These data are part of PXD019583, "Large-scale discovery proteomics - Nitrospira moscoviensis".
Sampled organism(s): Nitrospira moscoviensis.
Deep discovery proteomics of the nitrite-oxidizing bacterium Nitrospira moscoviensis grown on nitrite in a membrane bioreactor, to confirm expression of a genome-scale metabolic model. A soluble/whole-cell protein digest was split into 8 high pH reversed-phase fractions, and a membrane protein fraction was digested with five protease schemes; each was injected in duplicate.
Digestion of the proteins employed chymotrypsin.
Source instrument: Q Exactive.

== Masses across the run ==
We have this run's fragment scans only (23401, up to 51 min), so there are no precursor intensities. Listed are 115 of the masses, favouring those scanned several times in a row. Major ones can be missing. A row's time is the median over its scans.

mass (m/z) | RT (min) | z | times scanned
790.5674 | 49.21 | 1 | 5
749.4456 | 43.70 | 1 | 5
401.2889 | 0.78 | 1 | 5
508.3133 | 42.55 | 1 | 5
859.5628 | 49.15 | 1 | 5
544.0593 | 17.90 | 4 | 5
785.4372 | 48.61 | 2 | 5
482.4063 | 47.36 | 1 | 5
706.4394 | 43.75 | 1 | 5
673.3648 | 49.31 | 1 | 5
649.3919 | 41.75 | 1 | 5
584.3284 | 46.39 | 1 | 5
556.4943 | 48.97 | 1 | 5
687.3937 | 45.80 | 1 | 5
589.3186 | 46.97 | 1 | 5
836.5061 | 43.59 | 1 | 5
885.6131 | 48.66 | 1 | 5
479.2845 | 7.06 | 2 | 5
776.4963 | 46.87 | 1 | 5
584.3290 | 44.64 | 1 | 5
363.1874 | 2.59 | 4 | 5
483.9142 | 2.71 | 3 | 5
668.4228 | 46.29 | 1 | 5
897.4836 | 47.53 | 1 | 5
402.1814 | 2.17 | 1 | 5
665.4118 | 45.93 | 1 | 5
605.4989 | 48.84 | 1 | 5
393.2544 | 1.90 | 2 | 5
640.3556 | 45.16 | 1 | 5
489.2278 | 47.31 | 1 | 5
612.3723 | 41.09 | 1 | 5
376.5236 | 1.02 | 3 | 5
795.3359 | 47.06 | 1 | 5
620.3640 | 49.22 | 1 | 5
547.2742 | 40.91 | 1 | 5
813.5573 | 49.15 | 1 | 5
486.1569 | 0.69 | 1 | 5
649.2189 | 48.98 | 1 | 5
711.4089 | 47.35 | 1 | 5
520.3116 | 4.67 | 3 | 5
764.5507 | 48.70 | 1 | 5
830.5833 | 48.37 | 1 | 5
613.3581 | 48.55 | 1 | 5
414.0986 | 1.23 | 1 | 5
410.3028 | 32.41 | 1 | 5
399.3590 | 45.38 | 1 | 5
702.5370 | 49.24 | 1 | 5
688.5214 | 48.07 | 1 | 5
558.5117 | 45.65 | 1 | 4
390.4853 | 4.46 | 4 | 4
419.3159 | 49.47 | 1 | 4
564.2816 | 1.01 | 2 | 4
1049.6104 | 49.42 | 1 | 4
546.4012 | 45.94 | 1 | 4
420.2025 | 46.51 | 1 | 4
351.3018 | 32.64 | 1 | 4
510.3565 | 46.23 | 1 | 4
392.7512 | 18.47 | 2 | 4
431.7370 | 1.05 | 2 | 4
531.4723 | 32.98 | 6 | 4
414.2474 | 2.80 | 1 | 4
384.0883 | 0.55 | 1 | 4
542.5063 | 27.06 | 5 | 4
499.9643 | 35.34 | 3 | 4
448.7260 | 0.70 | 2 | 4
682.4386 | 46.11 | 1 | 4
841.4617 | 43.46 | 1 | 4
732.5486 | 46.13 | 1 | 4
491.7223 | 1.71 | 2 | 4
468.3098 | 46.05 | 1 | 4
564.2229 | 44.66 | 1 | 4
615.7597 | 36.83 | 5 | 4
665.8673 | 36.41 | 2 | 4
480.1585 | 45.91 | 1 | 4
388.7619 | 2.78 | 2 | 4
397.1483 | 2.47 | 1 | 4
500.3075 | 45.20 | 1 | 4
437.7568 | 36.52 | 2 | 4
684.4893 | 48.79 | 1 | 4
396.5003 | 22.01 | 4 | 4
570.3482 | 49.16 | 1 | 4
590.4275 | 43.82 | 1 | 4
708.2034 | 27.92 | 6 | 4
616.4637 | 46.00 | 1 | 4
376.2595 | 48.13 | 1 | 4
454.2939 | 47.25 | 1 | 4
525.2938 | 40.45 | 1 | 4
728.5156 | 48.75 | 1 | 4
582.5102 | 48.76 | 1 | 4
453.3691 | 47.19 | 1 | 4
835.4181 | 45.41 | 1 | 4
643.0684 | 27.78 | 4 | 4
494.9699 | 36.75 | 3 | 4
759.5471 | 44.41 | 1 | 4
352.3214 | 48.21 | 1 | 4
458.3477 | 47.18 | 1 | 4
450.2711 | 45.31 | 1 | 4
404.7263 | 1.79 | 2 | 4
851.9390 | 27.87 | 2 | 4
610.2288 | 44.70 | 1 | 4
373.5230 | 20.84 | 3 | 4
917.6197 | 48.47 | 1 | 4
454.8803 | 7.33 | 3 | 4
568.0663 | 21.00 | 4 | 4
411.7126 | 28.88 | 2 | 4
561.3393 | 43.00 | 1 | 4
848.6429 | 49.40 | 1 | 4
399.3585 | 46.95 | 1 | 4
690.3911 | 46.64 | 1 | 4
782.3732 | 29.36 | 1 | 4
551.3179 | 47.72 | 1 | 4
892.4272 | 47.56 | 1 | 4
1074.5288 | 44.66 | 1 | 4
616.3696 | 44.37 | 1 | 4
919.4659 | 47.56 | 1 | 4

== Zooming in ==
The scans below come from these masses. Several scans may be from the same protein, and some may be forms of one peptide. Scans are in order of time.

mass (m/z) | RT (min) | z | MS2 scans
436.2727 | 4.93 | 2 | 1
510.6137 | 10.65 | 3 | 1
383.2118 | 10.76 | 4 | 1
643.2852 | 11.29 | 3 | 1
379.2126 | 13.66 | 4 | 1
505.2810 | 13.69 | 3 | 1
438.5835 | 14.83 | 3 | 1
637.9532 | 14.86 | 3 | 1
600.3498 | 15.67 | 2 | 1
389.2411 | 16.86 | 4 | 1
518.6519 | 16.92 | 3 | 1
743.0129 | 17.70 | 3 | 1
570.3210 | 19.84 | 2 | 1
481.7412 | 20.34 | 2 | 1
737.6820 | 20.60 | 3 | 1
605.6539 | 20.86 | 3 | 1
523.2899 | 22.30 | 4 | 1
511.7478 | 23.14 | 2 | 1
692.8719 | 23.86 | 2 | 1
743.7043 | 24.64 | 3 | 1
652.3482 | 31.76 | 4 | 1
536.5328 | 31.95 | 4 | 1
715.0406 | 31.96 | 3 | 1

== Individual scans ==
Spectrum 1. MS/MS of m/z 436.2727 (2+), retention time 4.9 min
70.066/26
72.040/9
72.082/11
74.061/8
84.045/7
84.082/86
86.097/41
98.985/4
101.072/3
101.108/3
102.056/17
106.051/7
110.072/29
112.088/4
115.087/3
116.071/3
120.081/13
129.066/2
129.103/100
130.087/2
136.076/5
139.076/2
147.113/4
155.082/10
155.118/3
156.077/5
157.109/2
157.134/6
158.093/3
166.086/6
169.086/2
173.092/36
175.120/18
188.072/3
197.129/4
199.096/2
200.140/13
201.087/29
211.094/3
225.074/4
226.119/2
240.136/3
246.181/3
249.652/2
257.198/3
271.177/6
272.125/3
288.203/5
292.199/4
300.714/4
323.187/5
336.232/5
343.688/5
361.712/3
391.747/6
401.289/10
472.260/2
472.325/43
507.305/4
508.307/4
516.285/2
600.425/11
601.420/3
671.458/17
Peak labels: 84.045 imm(E-H2O) | 84.082 imm(K-NH3) | 86.097 imm(L/I) | 101.108 imm(K) | 102.056 imm(E) | 112.088 imm(R-NH3) | 157.109 y1-H2O | 158.093 y1-NH3 | 173.092 a2 | 175.120 y1 | 201.087 b2 | 271.177 y2-NH3 | 272.125 b3 | 288.203 y2 | 292.199 y5-NH3(2+) | 300.714 y5(2+) | 336.232 y6(2+) | 391.747 y7-H2O(2+) | 401.289 y3 | 472.325 y4 | 600.425 y5 | 671.458 y6
Candidate peptides:
1) AEAKAILR (secure, 99%)
Protein: Large ribosomal subunit protein uL22 (rplV, A0A0K2G9U8)

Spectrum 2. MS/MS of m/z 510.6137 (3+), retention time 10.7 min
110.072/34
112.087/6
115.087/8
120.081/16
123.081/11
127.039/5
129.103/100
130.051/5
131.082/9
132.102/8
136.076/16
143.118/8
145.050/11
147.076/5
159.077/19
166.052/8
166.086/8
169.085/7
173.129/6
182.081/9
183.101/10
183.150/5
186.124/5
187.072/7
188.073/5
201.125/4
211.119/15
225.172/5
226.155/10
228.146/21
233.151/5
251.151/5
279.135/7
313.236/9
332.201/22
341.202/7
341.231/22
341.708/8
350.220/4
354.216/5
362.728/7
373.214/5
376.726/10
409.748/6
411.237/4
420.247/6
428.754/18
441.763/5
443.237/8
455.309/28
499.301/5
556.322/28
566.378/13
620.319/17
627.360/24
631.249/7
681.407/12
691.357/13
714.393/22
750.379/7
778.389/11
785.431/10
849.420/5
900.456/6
Peak labels: 112.087 imm(R-NH3) | 132.102 y1 | 211.119 b2-NH3 | 228.146 b2 | 279.135 y2 | 313.236 a3 | 332.201 b6-H2O(2+) | 341.231 b3 | 376.726 b7(2+) | 411.237 b8-H2O(2+) | 499.301 y4-CH4SO | 556.322 y5-CH4SO | 566.378 b5 | 620.319 y5 | 627.360 y6-CH4SO | 681.407 b6 | 691.357 y6 | 714.393 y7-CH4SO | 778.389 y7 | 785.431 y8-CH4SO | 849.420 y8 | 900.456 y9-CH4SO
Candidate peptides:
1) ARIPKDASAGQRM(ox)L (secure, 99%)
Protein: Lipoprotein (NITMOv2_4012, A0A0K2GHH9)

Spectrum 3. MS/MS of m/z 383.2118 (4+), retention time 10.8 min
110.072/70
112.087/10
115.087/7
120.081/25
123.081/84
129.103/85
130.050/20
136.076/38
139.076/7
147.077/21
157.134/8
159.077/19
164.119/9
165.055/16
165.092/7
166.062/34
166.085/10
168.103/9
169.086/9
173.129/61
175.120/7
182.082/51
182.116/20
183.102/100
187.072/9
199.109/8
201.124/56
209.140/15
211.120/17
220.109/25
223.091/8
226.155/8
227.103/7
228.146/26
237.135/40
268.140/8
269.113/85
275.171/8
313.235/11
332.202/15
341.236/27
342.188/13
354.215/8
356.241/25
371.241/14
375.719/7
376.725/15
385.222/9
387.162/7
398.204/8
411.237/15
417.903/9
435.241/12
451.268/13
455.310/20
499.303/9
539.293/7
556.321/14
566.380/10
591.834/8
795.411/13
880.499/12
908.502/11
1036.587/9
The same neutral mass as scan 2, in a different charge state and at about the same time. The peaks in common include scan 2's b2, b3, b5 and b7(2+).
Peak labels: 112.087 imm(R-NH3) | 211.120 b2-NH3 | 228.146 b2 | 313.235 a3 | 332.202 b6-H2O(2+) | 341.236 b3 | 371.241 y3-CH4SO | 376.725 b7(2+) | 411.237 b8-H2O(2+) | 417.903 b12(3+) | 435.241 y3 | 499.303 y4-CH4SO | 539.293 b11-H2O(2+) | 556.321 y5-CH4SO | 566.380 b5
Candidate peptides:
1) ARIPKDASAGQRM(ox)L (probable, 90%)
Protein: Lipoprotein (NITMOv2_4012, A0A0K2GHH9)

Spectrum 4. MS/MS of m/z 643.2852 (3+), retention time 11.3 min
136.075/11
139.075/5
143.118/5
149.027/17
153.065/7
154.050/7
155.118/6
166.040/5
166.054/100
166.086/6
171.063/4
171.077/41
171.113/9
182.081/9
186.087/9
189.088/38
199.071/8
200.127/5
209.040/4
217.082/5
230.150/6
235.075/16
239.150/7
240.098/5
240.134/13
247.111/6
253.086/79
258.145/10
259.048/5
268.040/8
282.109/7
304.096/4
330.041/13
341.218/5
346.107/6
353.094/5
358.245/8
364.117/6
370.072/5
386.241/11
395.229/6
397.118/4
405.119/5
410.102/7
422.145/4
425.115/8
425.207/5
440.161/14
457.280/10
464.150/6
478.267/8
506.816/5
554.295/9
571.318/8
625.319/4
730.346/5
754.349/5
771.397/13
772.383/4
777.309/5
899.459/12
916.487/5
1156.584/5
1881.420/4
Peak labels: 143.118 internal AV-CO | 166.054 y1 | 171.113 internal AV | 186.087 internal AN | 189.088 y2-CH4SO | 199.071 internal SE-H2O | 217.082 internal SE | 230.150 internal KE-CO | 235.075 y2-H2O | 240.134 internal KE-H2O | 253.086 y2 | 258.145 internal KE | 304.096 internal MGD | 358.245 a4 | 364.117 y3-H2O | 386.241 b4 | 457.280 b5 | 554.295 b6-NH3 | 571.318 b6 | 625.319 b7-NH3 | 730.346 b14(2+) | 771.397 b8 | 899.459 b9 | 1156.584 b11
Candidate peptides:
1) KSAVANAEQKEMGDSESM(ox) (secure, 99%)
Protein: Large ribosomal subunit protein uL22 (rplV, A0A0K2G9U8)

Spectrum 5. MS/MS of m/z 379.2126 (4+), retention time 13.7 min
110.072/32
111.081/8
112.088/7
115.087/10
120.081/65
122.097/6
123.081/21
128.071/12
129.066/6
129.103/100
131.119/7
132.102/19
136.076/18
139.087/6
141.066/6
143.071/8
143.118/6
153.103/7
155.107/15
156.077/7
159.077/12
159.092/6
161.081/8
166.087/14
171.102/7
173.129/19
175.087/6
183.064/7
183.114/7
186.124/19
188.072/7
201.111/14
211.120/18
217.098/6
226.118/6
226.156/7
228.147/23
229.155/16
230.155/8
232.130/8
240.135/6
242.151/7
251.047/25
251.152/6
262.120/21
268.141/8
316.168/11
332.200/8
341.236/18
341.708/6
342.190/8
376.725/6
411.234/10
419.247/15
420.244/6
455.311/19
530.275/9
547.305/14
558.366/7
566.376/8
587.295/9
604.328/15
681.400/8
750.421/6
Against scan 3, the neutral mass is about 16.00 Da lighter. Shared peaks include that scan's b2, b3, b5 and b7(2+). Moved by the same mass: scan 3's y3 to 419.247.
Peak labels: 112.088 imm(R-NH3) | 132.102 y1 | 211.120 b2-NH3 | 228.147 b2 | 332.200 b6-H2O(2+) | 341.236 b3 | 342.190 internal GQR | 376.725 b7(2+) | 411.234 b8-H2O(2+) | 419.247 y3 | 420.244 b8(2+) | 530.275 y4-NH3 | 547.305 y4 | 566.376 b5 | 587.295 y5-NH3 | 604.328 y5 | 681.400 b6
Candidate peptides:
1) ARIPKDASAGQRML (secure, 99%)
Protein: Lipoprotein (NITMOv2_4012, A0A0K2GHH9)

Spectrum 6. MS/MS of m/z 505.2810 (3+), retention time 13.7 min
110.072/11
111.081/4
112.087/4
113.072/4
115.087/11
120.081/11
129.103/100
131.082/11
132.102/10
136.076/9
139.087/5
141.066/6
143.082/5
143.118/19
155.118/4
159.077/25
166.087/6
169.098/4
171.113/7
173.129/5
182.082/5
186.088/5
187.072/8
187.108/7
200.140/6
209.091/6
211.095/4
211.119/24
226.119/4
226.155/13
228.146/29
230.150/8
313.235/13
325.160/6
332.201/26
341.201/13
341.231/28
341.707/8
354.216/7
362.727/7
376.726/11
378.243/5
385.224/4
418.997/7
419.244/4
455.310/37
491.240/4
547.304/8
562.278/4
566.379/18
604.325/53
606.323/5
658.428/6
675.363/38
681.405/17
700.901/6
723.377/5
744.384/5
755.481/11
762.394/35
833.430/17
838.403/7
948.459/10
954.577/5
The same neutral mass as scan 5, in a different charge state and at about the same time. Shared peaks include that scan's b3, b5, b6, b7(2+), y1, y3, y4 and y5.
Peak labels: 112.087 imm(R-NH3) | 131.082 internal AS-CO | 132.102 y1 | 141.066 internal AS-H2O | 159.077 internal AS | 186.088 internal GQ | 187.072 internal DA | 211.119 b2-NH3 | 226.155 internal PK | 228.146 b2 | 313.235 a3 | 332.201 b6-H2O(2+) | 341.231 b3 | 376.726 b7(2+) | 419.244 y3 | 547.304 y4 | 566.379 b5 | 604.325 y5 | 675.363 y6 | 681.405 b6 | 744.384 y7-H2O | 762.394 y7 | 833.430 y8 | 948.459 y9
Candidate peptides:
1) ARIPKDASAGQRML (secure, 99%)
Protein: Lipoprotein (NITMOv2_4012, A0A0K2GHH9)

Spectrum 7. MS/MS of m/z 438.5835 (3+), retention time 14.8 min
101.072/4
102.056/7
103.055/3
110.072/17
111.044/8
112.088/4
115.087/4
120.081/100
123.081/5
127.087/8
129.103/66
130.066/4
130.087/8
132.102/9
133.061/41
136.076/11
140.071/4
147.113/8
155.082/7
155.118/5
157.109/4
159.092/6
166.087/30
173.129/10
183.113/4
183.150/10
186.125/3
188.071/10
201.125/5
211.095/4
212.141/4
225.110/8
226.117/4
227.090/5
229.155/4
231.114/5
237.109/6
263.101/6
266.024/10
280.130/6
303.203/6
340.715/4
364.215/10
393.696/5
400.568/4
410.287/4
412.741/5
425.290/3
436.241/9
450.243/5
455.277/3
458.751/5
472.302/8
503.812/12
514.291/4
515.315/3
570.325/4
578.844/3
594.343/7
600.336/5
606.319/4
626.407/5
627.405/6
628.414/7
Peak labels: 112.088 imm(R-NH3) | 120.081 imm(F) | 127.087 b2-NH3(2+) | 133.061 y1 | 263.101 y2-NH3 | 280.130 y2 | 364.215 b8(2+) | 412.741 b9(2+) | 455.277 b5 | 458.751 y9(2+)
Candidate peptides:
1) RIAGGKSGPPLFN (secure, 99%)
Protein: Lipoprotein (NITMOv2_0409, A0A0K2G7D5)

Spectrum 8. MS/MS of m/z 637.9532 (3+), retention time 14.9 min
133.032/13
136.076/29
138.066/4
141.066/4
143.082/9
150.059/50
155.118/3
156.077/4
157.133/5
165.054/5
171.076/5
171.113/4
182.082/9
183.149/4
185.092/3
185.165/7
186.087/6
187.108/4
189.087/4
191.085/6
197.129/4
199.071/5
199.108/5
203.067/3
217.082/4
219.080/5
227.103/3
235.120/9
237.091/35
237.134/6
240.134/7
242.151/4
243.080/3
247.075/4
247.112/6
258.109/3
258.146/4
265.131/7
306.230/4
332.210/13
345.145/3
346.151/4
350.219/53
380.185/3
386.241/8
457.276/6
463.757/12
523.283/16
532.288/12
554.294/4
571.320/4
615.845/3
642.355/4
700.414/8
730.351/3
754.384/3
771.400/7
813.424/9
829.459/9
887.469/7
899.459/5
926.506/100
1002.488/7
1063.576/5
Against scan 4, the neutral mass is about 16.00 Da lighter. The peaks in common include scan 4's b4, b5, b6, b8, b9 and b14(2+). Shifted by that mass: scan 4's y1 to 150.059, y2 to 237.091.
Peak labels: 150.059 y1 | 199.108 b2-NH3 | 219.080 y2-H2O | 237.091 y2 | 240.134 internal SAV-H2O | 242.151 internal AVA | 258.146 internal SAV | 386.241 b4 | 457.276 b5 | 554.294 b6-NH3 | 571.320 b6 | 642.355 b7 | 730.351 b14(2+) | 771.400 b8 | 899.459 b9
Candidate peptides:
1) KSAVANAEQKEMGDSESM (secure, 99%)
Protein: Large ribosomal subunit protein uL22 (rplV, A0A0K2G9U8)

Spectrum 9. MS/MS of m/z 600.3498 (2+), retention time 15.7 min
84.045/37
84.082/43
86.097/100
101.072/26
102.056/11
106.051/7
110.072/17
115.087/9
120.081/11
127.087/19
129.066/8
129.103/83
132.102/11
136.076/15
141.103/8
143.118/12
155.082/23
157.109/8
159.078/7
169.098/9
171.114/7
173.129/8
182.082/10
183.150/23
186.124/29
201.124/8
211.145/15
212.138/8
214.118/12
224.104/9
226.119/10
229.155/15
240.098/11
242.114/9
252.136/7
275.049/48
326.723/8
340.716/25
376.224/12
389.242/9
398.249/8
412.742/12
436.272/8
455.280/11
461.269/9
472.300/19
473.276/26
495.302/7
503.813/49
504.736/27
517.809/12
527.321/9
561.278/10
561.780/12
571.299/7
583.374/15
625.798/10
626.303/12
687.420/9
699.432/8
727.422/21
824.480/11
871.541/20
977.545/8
Peak labels: 84.082 imm(K-NH3) | 86.097 imm(L/I) | 120.081 imm(F) | 224.104 internal SGP-H2O | 242.114 internal SGP | 252.136 internal GPP | 376.224 y3 | 398.249 b4 | 412.742 b9(2+) | 455.280 b5 | 461.269 b10(2+) | 473.276 y4 | 517.809 b11(2+) | 583.374 b6 | 699.432 a8 | 727.422 b8 | 824.480 b9
Candidate peptides:
1) RIAGGKSGPPLF (secure, 99%)
Protein: Lipoprotein (NITMOv2_0409, A0A0K2G7D5)

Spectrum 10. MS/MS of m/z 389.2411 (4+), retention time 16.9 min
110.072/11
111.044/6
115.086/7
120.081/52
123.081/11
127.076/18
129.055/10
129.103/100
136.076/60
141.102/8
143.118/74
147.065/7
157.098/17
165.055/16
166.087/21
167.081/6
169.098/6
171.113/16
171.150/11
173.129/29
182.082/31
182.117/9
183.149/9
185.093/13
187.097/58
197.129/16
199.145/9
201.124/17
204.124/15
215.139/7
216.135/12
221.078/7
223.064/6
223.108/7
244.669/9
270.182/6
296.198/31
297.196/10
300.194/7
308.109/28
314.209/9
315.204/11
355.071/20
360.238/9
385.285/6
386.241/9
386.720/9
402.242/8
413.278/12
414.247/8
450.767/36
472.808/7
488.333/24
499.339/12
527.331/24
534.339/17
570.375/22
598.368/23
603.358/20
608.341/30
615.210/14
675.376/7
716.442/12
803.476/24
Peak labels: 129.103 y1-H2O | 197.129 b2-H2O | 215.139 b2 | 244.669 y4(2+) | 296.198 b3-H2O | 314.209 b3 | 385.285 a4 | 402.242 y7(2+) | 413.278 b4 | 414.247 y12(3+) | 450.767 y8(2+) | 488.333 y4 | 603.358 y5 | 716.442 y6 | 803.476 y7
Candidate peptides:
1) ITVVVAAPSLDGKRK (secure, 99%)
Protein: Large ribosomal subunit protein uL22 (rplV, A0A0K2G9U8)

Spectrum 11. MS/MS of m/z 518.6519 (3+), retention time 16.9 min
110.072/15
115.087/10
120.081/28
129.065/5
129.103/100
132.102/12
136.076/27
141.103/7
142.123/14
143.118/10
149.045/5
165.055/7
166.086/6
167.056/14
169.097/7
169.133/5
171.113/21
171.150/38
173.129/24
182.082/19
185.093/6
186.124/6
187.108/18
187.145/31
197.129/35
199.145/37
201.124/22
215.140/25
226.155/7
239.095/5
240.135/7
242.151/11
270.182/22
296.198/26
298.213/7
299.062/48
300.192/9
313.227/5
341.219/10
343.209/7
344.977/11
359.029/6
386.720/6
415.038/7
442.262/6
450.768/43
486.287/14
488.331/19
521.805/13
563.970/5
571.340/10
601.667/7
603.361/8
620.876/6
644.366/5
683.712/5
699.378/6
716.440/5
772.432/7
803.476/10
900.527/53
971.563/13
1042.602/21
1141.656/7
The same neutral mass as scan 10, at another charge and at about the same time. Shared peaks include scan 10's b2, y4, y5, y6, y7 and y8(2+).
Peak labels: 129.103 y1-H2O | 187.145 a2 | 197.129 b2-H2O | 215.140 b2 | 240.135 internal AAP | 242.151 internal VAA | 270.182 internal VVA | 296.198 b3-H2O | 298.213 internal VVV | 300.192 internal TVV | 341.219 internal VVAA | 450.768 y8(2+) | 486.287 y9(2+) | 488.331 y4 | 521.805 y10(2+) | 571.340 y11(2+) | 603.361 y5 | 620.876 y12(2+) | 716.440 y6 | 803.476 y7 | 900.527 y8 | 971.563 y9 | 1042.602 y10
Candidate peptides:
1) ITVVVAAPSLDGKRK (secure, 99%)
Protein: Large ribosomal subunit protein uL22 (rplV, A0A0K2G9U8)

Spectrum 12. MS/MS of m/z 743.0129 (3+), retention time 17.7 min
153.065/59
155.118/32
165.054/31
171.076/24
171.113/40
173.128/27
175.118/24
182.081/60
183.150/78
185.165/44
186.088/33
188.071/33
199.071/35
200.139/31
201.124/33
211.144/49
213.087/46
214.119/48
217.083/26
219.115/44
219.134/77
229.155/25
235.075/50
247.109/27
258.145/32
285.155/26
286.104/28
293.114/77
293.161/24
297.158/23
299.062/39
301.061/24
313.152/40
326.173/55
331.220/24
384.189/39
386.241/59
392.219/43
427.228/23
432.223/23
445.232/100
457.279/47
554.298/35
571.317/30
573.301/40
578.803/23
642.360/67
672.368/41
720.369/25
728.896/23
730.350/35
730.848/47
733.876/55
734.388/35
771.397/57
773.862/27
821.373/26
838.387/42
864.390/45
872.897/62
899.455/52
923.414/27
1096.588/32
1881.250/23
Against scan 4, this peptide measures about 299.18 Da heavier. The peaks in common include that scan's b4, b5, b6, b8, b9 and b14(2+).
Peak labels: 201.124 y2-H2O | 219.134 y2 | 258.145 internal SAV | 285.155 internal VAN | 386.241 b4 | 457.279 b5 | 554.298 b6-NH3 | 571.317 b6 | 578.803 b11(2+) | 642.360 b7 | 730.350 b14(2+) | 730.848 b14(2+) M+1 | 771.397 b8 | 773.862 b15(2+) | 838.387 b16(2+) | 872.897 b17-H2O(2+) | 899.455 b9
Candidate peptides:
1) KSAVANAEQKEMGDSESM(ox)VIS (secure, 99%)
Protein: Large ribosomal subunit protein uL22 (rplV, A0A0K2G9U8)

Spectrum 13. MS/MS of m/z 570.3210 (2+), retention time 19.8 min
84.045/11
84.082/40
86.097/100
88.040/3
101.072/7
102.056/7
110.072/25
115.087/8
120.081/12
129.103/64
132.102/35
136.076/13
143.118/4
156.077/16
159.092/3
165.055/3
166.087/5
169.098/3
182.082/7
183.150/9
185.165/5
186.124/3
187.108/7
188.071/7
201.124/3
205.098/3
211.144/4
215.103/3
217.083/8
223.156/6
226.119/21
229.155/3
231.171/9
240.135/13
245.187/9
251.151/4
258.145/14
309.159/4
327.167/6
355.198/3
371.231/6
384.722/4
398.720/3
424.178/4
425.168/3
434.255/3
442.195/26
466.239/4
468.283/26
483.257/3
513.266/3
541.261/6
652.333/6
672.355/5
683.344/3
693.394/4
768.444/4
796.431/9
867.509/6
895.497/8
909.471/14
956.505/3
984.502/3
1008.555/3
Peak labels: 84.045 imm(E-H2O) | 84.082 imm(K-NH3) | 86.097 imm(L/I) | 88.040 imm(D) | 101.072 imm(Q) | 102.056 imm(E) | 132.102 y1 | 231.171 y2 | 240.135 b2-H2O | 258.145 b2 | 309.159 internal PQT-H2O | 327.167 internal PQT | 355.198 b3 | 442.195 internal PQTD | 468.283 b4 | 541.261 internal PQTDV | 652.333 internal PLPQTD | 672.355 y6 | 693.394 b6 | 909.471 b8
Candidate peptides:
1) KEPLPQTDVL (secure, 99%)
Protein: Tetracenomycin polyketide synthesis 8-O-methyl transferase TcmO (tcmO, A0A0K2GC41)

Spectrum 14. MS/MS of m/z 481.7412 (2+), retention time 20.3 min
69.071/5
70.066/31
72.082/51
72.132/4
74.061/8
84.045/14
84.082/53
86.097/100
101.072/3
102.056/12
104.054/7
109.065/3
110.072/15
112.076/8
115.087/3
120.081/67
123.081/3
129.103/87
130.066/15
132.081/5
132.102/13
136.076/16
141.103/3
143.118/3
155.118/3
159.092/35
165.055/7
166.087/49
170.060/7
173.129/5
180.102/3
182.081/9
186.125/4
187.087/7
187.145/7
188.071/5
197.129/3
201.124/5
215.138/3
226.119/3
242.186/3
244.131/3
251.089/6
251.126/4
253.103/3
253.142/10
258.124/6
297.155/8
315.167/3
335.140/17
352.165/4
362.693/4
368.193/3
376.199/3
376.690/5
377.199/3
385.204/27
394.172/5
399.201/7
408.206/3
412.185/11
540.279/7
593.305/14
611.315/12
Peak labels: 84.045 a1 | 84.082 imm(K-NH3) | 101.072 imm(Q) | 120.081 imm(F) | 159.092 imm(W) | 166.087 y1 | 297.155 b3 | 315.167 internal DKA | 352.165 y2 | 394.172 b4-H2O | 399.201 b7(2+) | 412.185 b4 | 540.279 b5 | 593.305 b6-H2O | 611.315 b6
Candidate peptides:
1) (pyro)-QGKDKAWF (secure, 99%)
Protein: Lipoprotein (NITMOv2_0409, A0A0K2G7D5)

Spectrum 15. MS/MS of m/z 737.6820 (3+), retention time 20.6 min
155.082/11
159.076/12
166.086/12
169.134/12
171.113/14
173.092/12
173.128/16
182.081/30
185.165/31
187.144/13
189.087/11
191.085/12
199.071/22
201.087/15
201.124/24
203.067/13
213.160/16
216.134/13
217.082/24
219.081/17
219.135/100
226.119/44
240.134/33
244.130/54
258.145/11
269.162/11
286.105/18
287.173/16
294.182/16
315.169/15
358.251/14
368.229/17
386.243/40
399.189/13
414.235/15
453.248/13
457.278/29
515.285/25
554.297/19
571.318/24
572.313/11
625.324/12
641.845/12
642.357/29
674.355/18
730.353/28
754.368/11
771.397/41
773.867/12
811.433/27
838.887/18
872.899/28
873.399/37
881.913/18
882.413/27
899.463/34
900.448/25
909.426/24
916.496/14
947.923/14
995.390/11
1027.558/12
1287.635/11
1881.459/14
Against scan 12, this peptide measures about 15.99 Da lighter. Shared peaks include that scan's b5, b6, b7, b8, b9, b14(2+), b15(2+) and y2.
Peak labels: 159.076 internal SA | 171.113 internal AV | 173.092 internal AE-CO | 185.165 internal VI-CO | 189.087 internal SE-CO | 191.085 internal SM-CO | 199.071 internal SE-H2O | 201.087 internal AE | 201.124 y2-H2O | 203.067 internal DS | 213.160 internal VI | 216.134 b2 | 217.082 internal SE | 219.081 internal SM | 219.135 y2 | 240.134 internal KE-H2O | 258.145 internal KE | 269.162 b3-H2O | 287.173 b3 | 368.229 b4-H2O | 386.243 b4 | 457.278 b5 | 554.297 b6-NH3 | 571.318 b6 | 625.324 b7-NH3 | 642.357 b7 | 730.353 b14(2+) | 754.368 b8-NH3 | 771.397 b8 | 773.867 b15(2+) | 872.899 b17-H2O(2+) | 873.399 b17-NH3(2+) | 881.913 b17(2+) | 882.413 b17(2+) M+1 | 899.463 b9 | 1027.558 b10 | 1287.635 b12
Candidate peptides:
1) KSAVANAEQKEMGDSESMVIS (secure, 99%)
Protein: Large ribosomal subunit protein uL22 (rplV, A0A0K2G9U8)

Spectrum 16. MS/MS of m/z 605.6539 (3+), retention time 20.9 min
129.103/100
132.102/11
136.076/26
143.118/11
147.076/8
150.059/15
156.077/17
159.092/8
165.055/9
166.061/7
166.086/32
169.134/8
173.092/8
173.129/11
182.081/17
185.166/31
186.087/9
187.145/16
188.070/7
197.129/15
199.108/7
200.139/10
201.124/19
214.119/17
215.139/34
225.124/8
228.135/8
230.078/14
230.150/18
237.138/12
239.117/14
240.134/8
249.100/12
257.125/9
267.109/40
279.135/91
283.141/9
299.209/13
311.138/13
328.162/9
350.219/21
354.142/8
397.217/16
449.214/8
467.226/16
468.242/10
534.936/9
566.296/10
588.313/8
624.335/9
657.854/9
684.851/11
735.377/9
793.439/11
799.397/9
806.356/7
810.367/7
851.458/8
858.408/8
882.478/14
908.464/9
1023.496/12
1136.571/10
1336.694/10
Peak labels: 166.086 y1 | 185.166 a2 | 240.134 b4(2+) | 350.219 b3 | 397.217 y7(2+) | 534.936 y14(3+) | 566.296 b5 | 793.439 y7 | 908.464 y8 | 1023.496 y9 | 1136.571 y10 | 1336.694 y12
Candidate peptides:
1) IVHESLIDDARKSNAF (secure, 99%)
Protein: Tetracenomycin polyketide synthesis 8-O-methyl transferase TcmO (tcmO, A0A0K2GC41)

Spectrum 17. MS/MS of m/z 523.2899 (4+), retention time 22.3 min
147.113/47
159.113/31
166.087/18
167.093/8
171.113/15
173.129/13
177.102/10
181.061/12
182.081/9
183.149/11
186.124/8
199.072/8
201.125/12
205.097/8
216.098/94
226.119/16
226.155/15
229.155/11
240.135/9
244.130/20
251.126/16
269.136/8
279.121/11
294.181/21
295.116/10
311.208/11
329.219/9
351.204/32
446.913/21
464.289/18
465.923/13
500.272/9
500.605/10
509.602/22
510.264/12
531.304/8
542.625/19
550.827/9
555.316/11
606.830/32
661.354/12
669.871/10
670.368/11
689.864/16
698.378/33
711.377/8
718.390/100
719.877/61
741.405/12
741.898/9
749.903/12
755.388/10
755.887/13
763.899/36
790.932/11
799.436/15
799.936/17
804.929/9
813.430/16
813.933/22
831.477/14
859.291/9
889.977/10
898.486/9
Peak labels: 147.113 y1 | 226.119 internal AGP | 294.181 y2 | 351.204 y3 | 446.913 b12(3+) | 464.289 y4 | 465.923 b13(3+) | 509.602 b14(3+) | 542.625 b15(3+) | 555.316 b10-NH3(2+) | 661.354 b12-NH3(2+) | 669.871 b12(2+) | 670.368 b12(2+) M+1 | 689.864 b13-NH3(2+) | 698.378 b13(2+) | 755.388 b14-NH3(2+) | 755.887 b14-NH3(2+) M+1 | 763.899 b14(2+) | 813.430 b15(2+) | 813.933 b15(2+) M+1 | 889.977 b17-NH3(2+) | 898.486 b17(2+)
Candidate peptides:
1) RRTSVERLAGPDGMVIGFK picked at isotope +1 (probable, 90%)
Protein: Tetracenomycin polyketide synthesis 8-O-methyl transferase TcmO (tcmO, A0A0K2GC41)

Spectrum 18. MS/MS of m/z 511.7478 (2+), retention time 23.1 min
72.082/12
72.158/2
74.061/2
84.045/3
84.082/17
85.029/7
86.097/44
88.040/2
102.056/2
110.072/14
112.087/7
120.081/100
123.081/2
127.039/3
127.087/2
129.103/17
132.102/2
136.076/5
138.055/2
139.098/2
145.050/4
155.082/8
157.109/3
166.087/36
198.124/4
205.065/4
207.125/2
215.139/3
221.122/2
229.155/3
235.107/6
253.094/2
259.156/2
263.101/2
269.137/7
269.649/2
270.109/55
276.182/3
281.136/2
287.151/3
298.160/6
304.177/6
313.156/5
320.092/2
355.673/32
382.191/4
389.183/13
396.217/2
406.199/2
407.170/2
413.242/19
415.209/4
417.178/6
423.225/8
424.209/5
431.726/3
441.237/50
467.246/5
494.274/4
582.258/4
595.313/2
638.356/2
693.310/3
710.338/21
Peak labels: 88.040 imm(D) | 110.072 imm(H) | 112.087 imm(R-NH3) | 120.081 imm(F) | 127.087 internal PG-CO | 155.082 internal PG | 166.087 y1 | 235.107 internal DF-CO | 263.101 internal DF | 269.649 b4(2+) | 270.109 internal PGD | 276.182 a2 | 287.151 b2-NH3 | 298.160 b5(2+) | 304.177 b2 | 313.156 y2 | 355.673 b6(2+) | 382.191 internal FHP | 407.170 internal HPGD | 413.242 a3 | 417.178 internal PGDF | 423.225 b3-H2O | 424.209 b3-NH3 | 441.237 b3 | 582.258 y5 | 595.313 b5 | 693.310 b6-NH3 | 710.338 b6
Candidate peptides:
1) RFHPGDFF (secure, 99%)
Protein: Tetracenomycin polyketide synthesis 8-O-methyl transferase TcmO (tcmO, A0A0K2GC41)

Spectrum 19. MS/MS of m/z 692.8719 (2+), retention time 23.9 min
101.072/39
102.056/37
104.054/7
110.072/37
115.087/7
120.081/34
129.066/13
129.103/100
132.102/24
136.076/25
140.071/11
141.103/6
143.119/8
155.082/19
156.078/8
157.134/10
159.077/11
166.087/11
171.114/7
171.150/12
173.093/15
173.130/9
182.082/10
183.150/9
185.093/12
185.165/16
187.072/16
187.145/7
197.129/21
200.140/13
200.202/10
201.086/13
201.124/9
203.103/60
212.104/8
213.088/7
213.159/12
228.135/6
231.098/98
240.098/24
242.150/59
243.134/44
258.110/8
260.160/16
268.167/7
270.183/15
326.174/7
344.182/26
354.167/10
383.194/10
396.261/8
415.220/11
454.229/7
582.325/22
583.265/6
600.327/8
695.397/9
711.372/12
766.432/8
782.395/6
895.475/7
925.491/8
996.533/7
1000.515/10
Peak labels: 101.072 imm(Q) | 102.056 imm(E) | 132.102 y1 | 203.103 a2 | 213.088 b2-H2O | 231.098 b2 | 242.150 y2-H2O | 243.134 y2-NH3 | 260.160 y2 | 268.167 internal GPL | 326.174 b3-H2O | 344.182 b3 | 383.194 internal GPLD | 396.261 internal KGPL | 415.220 b4 | 582.325 b6-H2O | 600.327 b6 | 925.491 b9 | 996.533 b10
Candidate peptides:
1) TELAKGPLDAEQL (secure, 99%)
Protein: Tetracenomycin polyketide synthesis 8-O-methyl transferase TcmO (tcmO, A0A0K2GC41)

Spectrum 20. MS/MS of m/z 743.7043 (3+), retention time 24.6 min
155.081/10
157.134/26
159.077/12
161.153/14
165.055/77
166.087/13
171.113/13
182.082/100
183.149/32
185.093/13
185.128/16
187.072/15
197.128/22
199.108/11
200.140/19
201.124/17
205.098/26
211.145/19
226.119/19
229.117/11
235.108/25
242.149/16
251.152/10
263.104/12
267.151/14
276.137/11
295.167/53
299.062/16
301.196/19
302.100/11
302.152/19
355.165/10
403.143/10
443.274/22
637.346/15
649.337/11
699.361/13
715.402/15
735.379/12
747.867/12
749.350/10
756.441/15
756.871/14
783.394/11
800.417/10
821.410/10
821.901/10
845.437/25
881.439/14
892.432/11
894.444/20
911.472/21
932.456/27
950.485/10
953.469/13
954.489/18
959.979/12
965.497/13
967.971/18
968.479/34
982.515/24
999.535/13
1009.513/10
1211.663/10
Peak labels: 182.082 y1 | 242.149 internal GAL | 276.137 internal FGA | 295.167 y2 | 302.100 internal GED | 443.274 b4 | 699.361 b13(2+) | 747.867 b14-H2O(2+) | 756.871 b14(2+) | 821.410 b15-H2O(2+) | 821.901 b15-NH3(2+) | 894.444 b8-NH3 | 911.472 b8 | 932.456 b17(2+) | 965.497 b9-NH3 | 967.971 b18(2+) | 968.479 b18(2+) M+1 | 982.515 b9 | 1211.663 b11
Candidate peptides:
1) KTGRPQNEAKTGEDFFGALY (probable, 90%)
Protein: Tetracenomycin polyketide synthesis 8-O-methyl transferase TcmO (tcmO, A0A0K2GC41)

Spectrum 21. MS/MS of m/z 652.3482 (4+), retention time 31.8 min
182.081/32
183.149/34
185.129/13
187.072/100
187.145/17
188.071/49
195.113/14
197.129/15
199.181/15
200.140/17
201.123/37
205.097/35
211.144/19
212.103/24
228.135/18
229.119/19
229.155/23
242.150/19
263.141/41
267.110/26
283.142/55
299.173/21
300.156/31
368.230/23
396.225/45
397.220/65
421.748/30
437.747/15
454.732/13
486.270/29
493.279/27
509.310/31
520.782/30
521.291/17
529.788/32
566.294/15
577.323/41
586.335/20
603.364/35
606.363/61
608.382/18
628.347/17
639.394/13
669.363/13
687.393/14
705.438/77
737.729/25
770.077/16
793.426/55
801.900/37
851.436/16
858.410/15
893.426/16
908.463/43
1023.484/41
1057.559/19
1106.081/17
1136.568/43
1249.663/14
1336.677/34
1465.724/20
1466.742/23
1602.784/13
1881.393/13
Compared with scan 16, the neutral mass is about 791.42 Da heavier. Recurring here: that scan's y7, y7(2+), y8, y9, y10 and y12.
Peak labels: 187.072 b2 | 212.103 internal PGG | 242.150 internal GAL | 283.142 internal PGGA | 299.173 internal GGAL | 300.156 b3 | 396.225 internal PGGAL | 397.220 y7(2+) | 454.732 y8(2+) | 493.279 internal PPGGAL | 509.310 internal PGGALI | 566.294 y5 | 793.426 y7 | 801.900 y14(2+) | 851.436 y15(2+) | 908.463 y8 | 1023.484 y9 | 1136.568 y10 | 1249.663 y11 | 1336.677 y12 | 1465.724 y13 | 1602.784 y14
Candidate peptides:
1) DALPPGGALIVHESLIDDARKSNAF (secure, 99%)
Protein: Tetracenomycin polyketide synthesis 8-O-methyl transferase TcmO (tcmO, A0A0K2GC41)

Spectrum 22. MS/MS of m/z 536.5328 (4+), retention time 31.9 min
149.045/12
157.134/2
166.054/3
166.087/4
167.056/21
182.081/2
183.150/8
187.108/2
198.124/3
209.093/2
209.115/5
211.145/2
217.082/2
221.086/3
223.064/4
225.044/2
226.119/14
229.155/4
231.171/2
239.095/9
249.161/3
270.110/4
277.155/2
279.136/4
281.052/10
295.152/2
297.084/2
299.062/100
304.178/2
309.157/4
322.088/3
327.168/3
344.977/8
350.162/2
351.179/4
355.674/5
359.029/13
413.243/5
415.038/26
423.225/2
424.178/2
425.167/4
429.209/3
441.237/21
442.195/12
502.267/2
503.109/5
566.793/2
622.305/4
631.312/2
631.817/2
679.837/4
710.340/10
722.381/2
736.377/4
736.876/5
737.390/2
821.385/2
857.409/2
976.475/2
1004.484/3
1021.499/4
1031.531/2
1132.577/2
Relative to scan 18, this peptide measures about 1120.62 Da heavier. The peaks in common include scan 18's b2, b3, b6 and b6(2+).
Peak labels: 231.171 y2 | 304.178 b2 | 355.674 b6(2+) | 413.243 a3 | 423.225 b3-H2O | 429.209 b7(2+) | 441.237 b3 | 566.793 b9(2+) | 622.305 b10-H2O(2+) | 631.312 b10(2+) | 631.817 b10(2+) M+1 | 679.837 b11(2+) | 710.340 b6 | 736.377 b12(2+) | 736.876 b12(2+) M+1 | 857.409 b7 | 1004.484 b8 | 1132.577 b9
Candidate peptides:
1) RFHPGDFFKEPLPQTDVL (secure, 99%)
Protein: Tetracenomycin polyketide synthesis 8-O-methyl transferase TcmO (tcmO, A0A0K2GC41)

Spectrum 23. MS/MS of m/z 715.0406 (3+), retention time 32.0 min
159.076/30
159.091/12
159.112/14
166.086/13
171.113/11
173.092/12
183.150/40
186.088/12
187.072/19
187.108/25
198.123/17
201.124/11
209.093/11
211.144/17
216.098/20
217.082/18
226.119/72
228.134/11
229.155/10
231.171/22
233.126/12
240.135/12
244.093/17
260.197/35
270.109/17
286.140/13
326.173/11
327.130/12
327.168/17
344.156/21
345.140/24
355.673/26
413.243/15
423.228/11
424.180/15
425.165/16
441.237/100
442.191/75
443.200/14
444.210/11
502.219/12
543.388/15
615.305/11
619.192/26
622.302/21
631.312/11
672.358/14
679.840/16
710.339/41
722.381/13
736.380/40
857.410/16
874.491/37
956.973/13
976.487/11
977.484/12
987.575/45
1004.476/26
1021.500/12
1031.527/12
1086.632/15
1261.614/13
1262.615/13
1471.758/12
The same neutral mass as scan 22, in a different charge state and at about the same time. Recurring here: that scan's b6, b6(2+), b7, b8, b10(2+), b11(2+), b12(2+) and y2.
Peak labels: 231.171 y2 | 270.109 internal PGD | 327.130 internal QTD-H2O | 327.168 internal PQT | 345.140 internal QTD | 355.673 b6(2+) | 413.243 a3 | 423.228 b3-H2O | 441.237 b3 | 442.191 internal PQTD | 444.210 internal QTDV | 622.302 b10-H2O(2+) | 631.312 b10(2+) | 672.358 y6 | 679.840 b11(2+) | 710.339 b6 | 736.380 b12(2+) | 857.410 b7 | 956.973 b16(2+) | 976.487 a8 | 977.484 a8 M+1 | 1004.476 b8 | 1261.614 b10 | 1262.615 b10 M+1 | 1471.758 b12
Candidate peptides:
1) RFHPGDFFKEPLPQTDVL (probable, 90%)
Protein: Tetracenomycin polyketide synthesis 8-O-methyl transferase TcmO (tcmO, A0A0K2GC41)

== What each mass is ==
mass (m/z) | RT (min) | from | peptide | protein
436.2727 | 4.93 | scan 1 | AEAKAILR | rplV
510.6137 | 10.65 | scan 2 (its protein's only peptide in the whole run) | ARIPKDASAGQRM(ox)L | Lipoprotein (A0A0K2GHH9) (rests on one peptide)
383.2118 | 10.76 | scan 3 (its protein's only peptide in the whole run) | ARIPKDASAGQRM(ox)L | Lipoprotein (A0A0K2GHH9) (rests on one peptide)
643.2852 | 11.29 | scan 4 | KSAVANAEQKEMGDSESM(ox) | rplV
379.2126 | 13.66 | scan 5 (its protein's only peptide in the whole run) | ARIPKDASAGQRML | Lipoprotein (A0A0K2GHH9) (rests on one peptide)
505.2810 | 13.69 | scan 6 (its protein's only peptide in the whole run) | ARIPKDASAGQRML | Lipoprotein (A0A0K2GHH9) (rests on one peptide)
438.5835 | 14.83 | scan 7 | RIAGGKSGPPLFN | Lipoprotein (A0A0K2G7D5)
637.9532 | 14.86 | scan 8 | KSAVANAEQKEMGDSESM | rplV
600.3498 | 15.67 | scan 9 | RIAGGKSGPPLF | Lipoprotein (A0A0K2G7D5)
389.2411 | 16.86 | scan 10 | ITVVVAAPSLDGKRK | rplV
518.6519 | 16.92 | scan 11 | ITVVVAAPSLDGKRK | rplV
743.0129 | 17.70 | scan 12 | KSAVANAEQKEMGDSESM(ox)VIS | rplV
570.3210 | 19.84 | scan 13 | KEPLPQTDVL | tcmO
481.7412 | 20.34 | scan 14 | (pyro)-QGKDKAWF | Lipoprotein (A0A0K2G7D5)
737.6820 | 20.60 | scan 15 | KSAVANAEQKEMGDSESMVIS | rplV
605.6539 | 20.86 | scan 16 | IVHESLIDDARKSNAF | tcmO
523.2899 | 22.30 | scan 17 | RRTSVERLAGPDGMVIGFK picked at isotope +1 | tcmO
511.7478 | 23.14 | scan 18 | RFHPGDFF | tcmO
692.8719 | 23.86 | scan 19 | TELAKGPLDAEQL | tcmO
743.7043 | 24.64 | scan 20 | KTGRPQNEAKTGEDFFGALY | tcmO
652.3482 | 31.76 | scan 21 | DALPPGGALIVHESLIDDARKSNAF | tcmO
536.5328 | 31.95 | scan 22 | RFHPGDFFKEPLPQTDVL | tcmO
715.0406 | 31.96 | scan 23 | RFHPGDFFKEPLPQTDVL | tcmO

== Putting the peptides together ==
- Scans 1, 4, 8, 10, 11, 12 and 15: 4 peptides of Large ribosomal subunit protein uL22 (rplV, A0A0K2G9U8). These scans cover residues 2-9, 53-73 and 104-118 of its 118 residues.
- Scans 7, 9 and 14: 3 peptides of Lipoprotein (NITMOv2_0409, A0A0K2G7D5). These scans cover residues 34-41 and 65-77 of its 103 residues.
- Scans 13, 16, 17, 18, 19, 20, 21, 22 and 23: 8 peptides of Tetracenomycin polyketide synthesis 8-O-methyl transferase TcmO (tcmO, A0A0K2GC41). These scans cover residues 34-46, 118-137, 222-239, 262-286 and 319-337 of its 337 residues.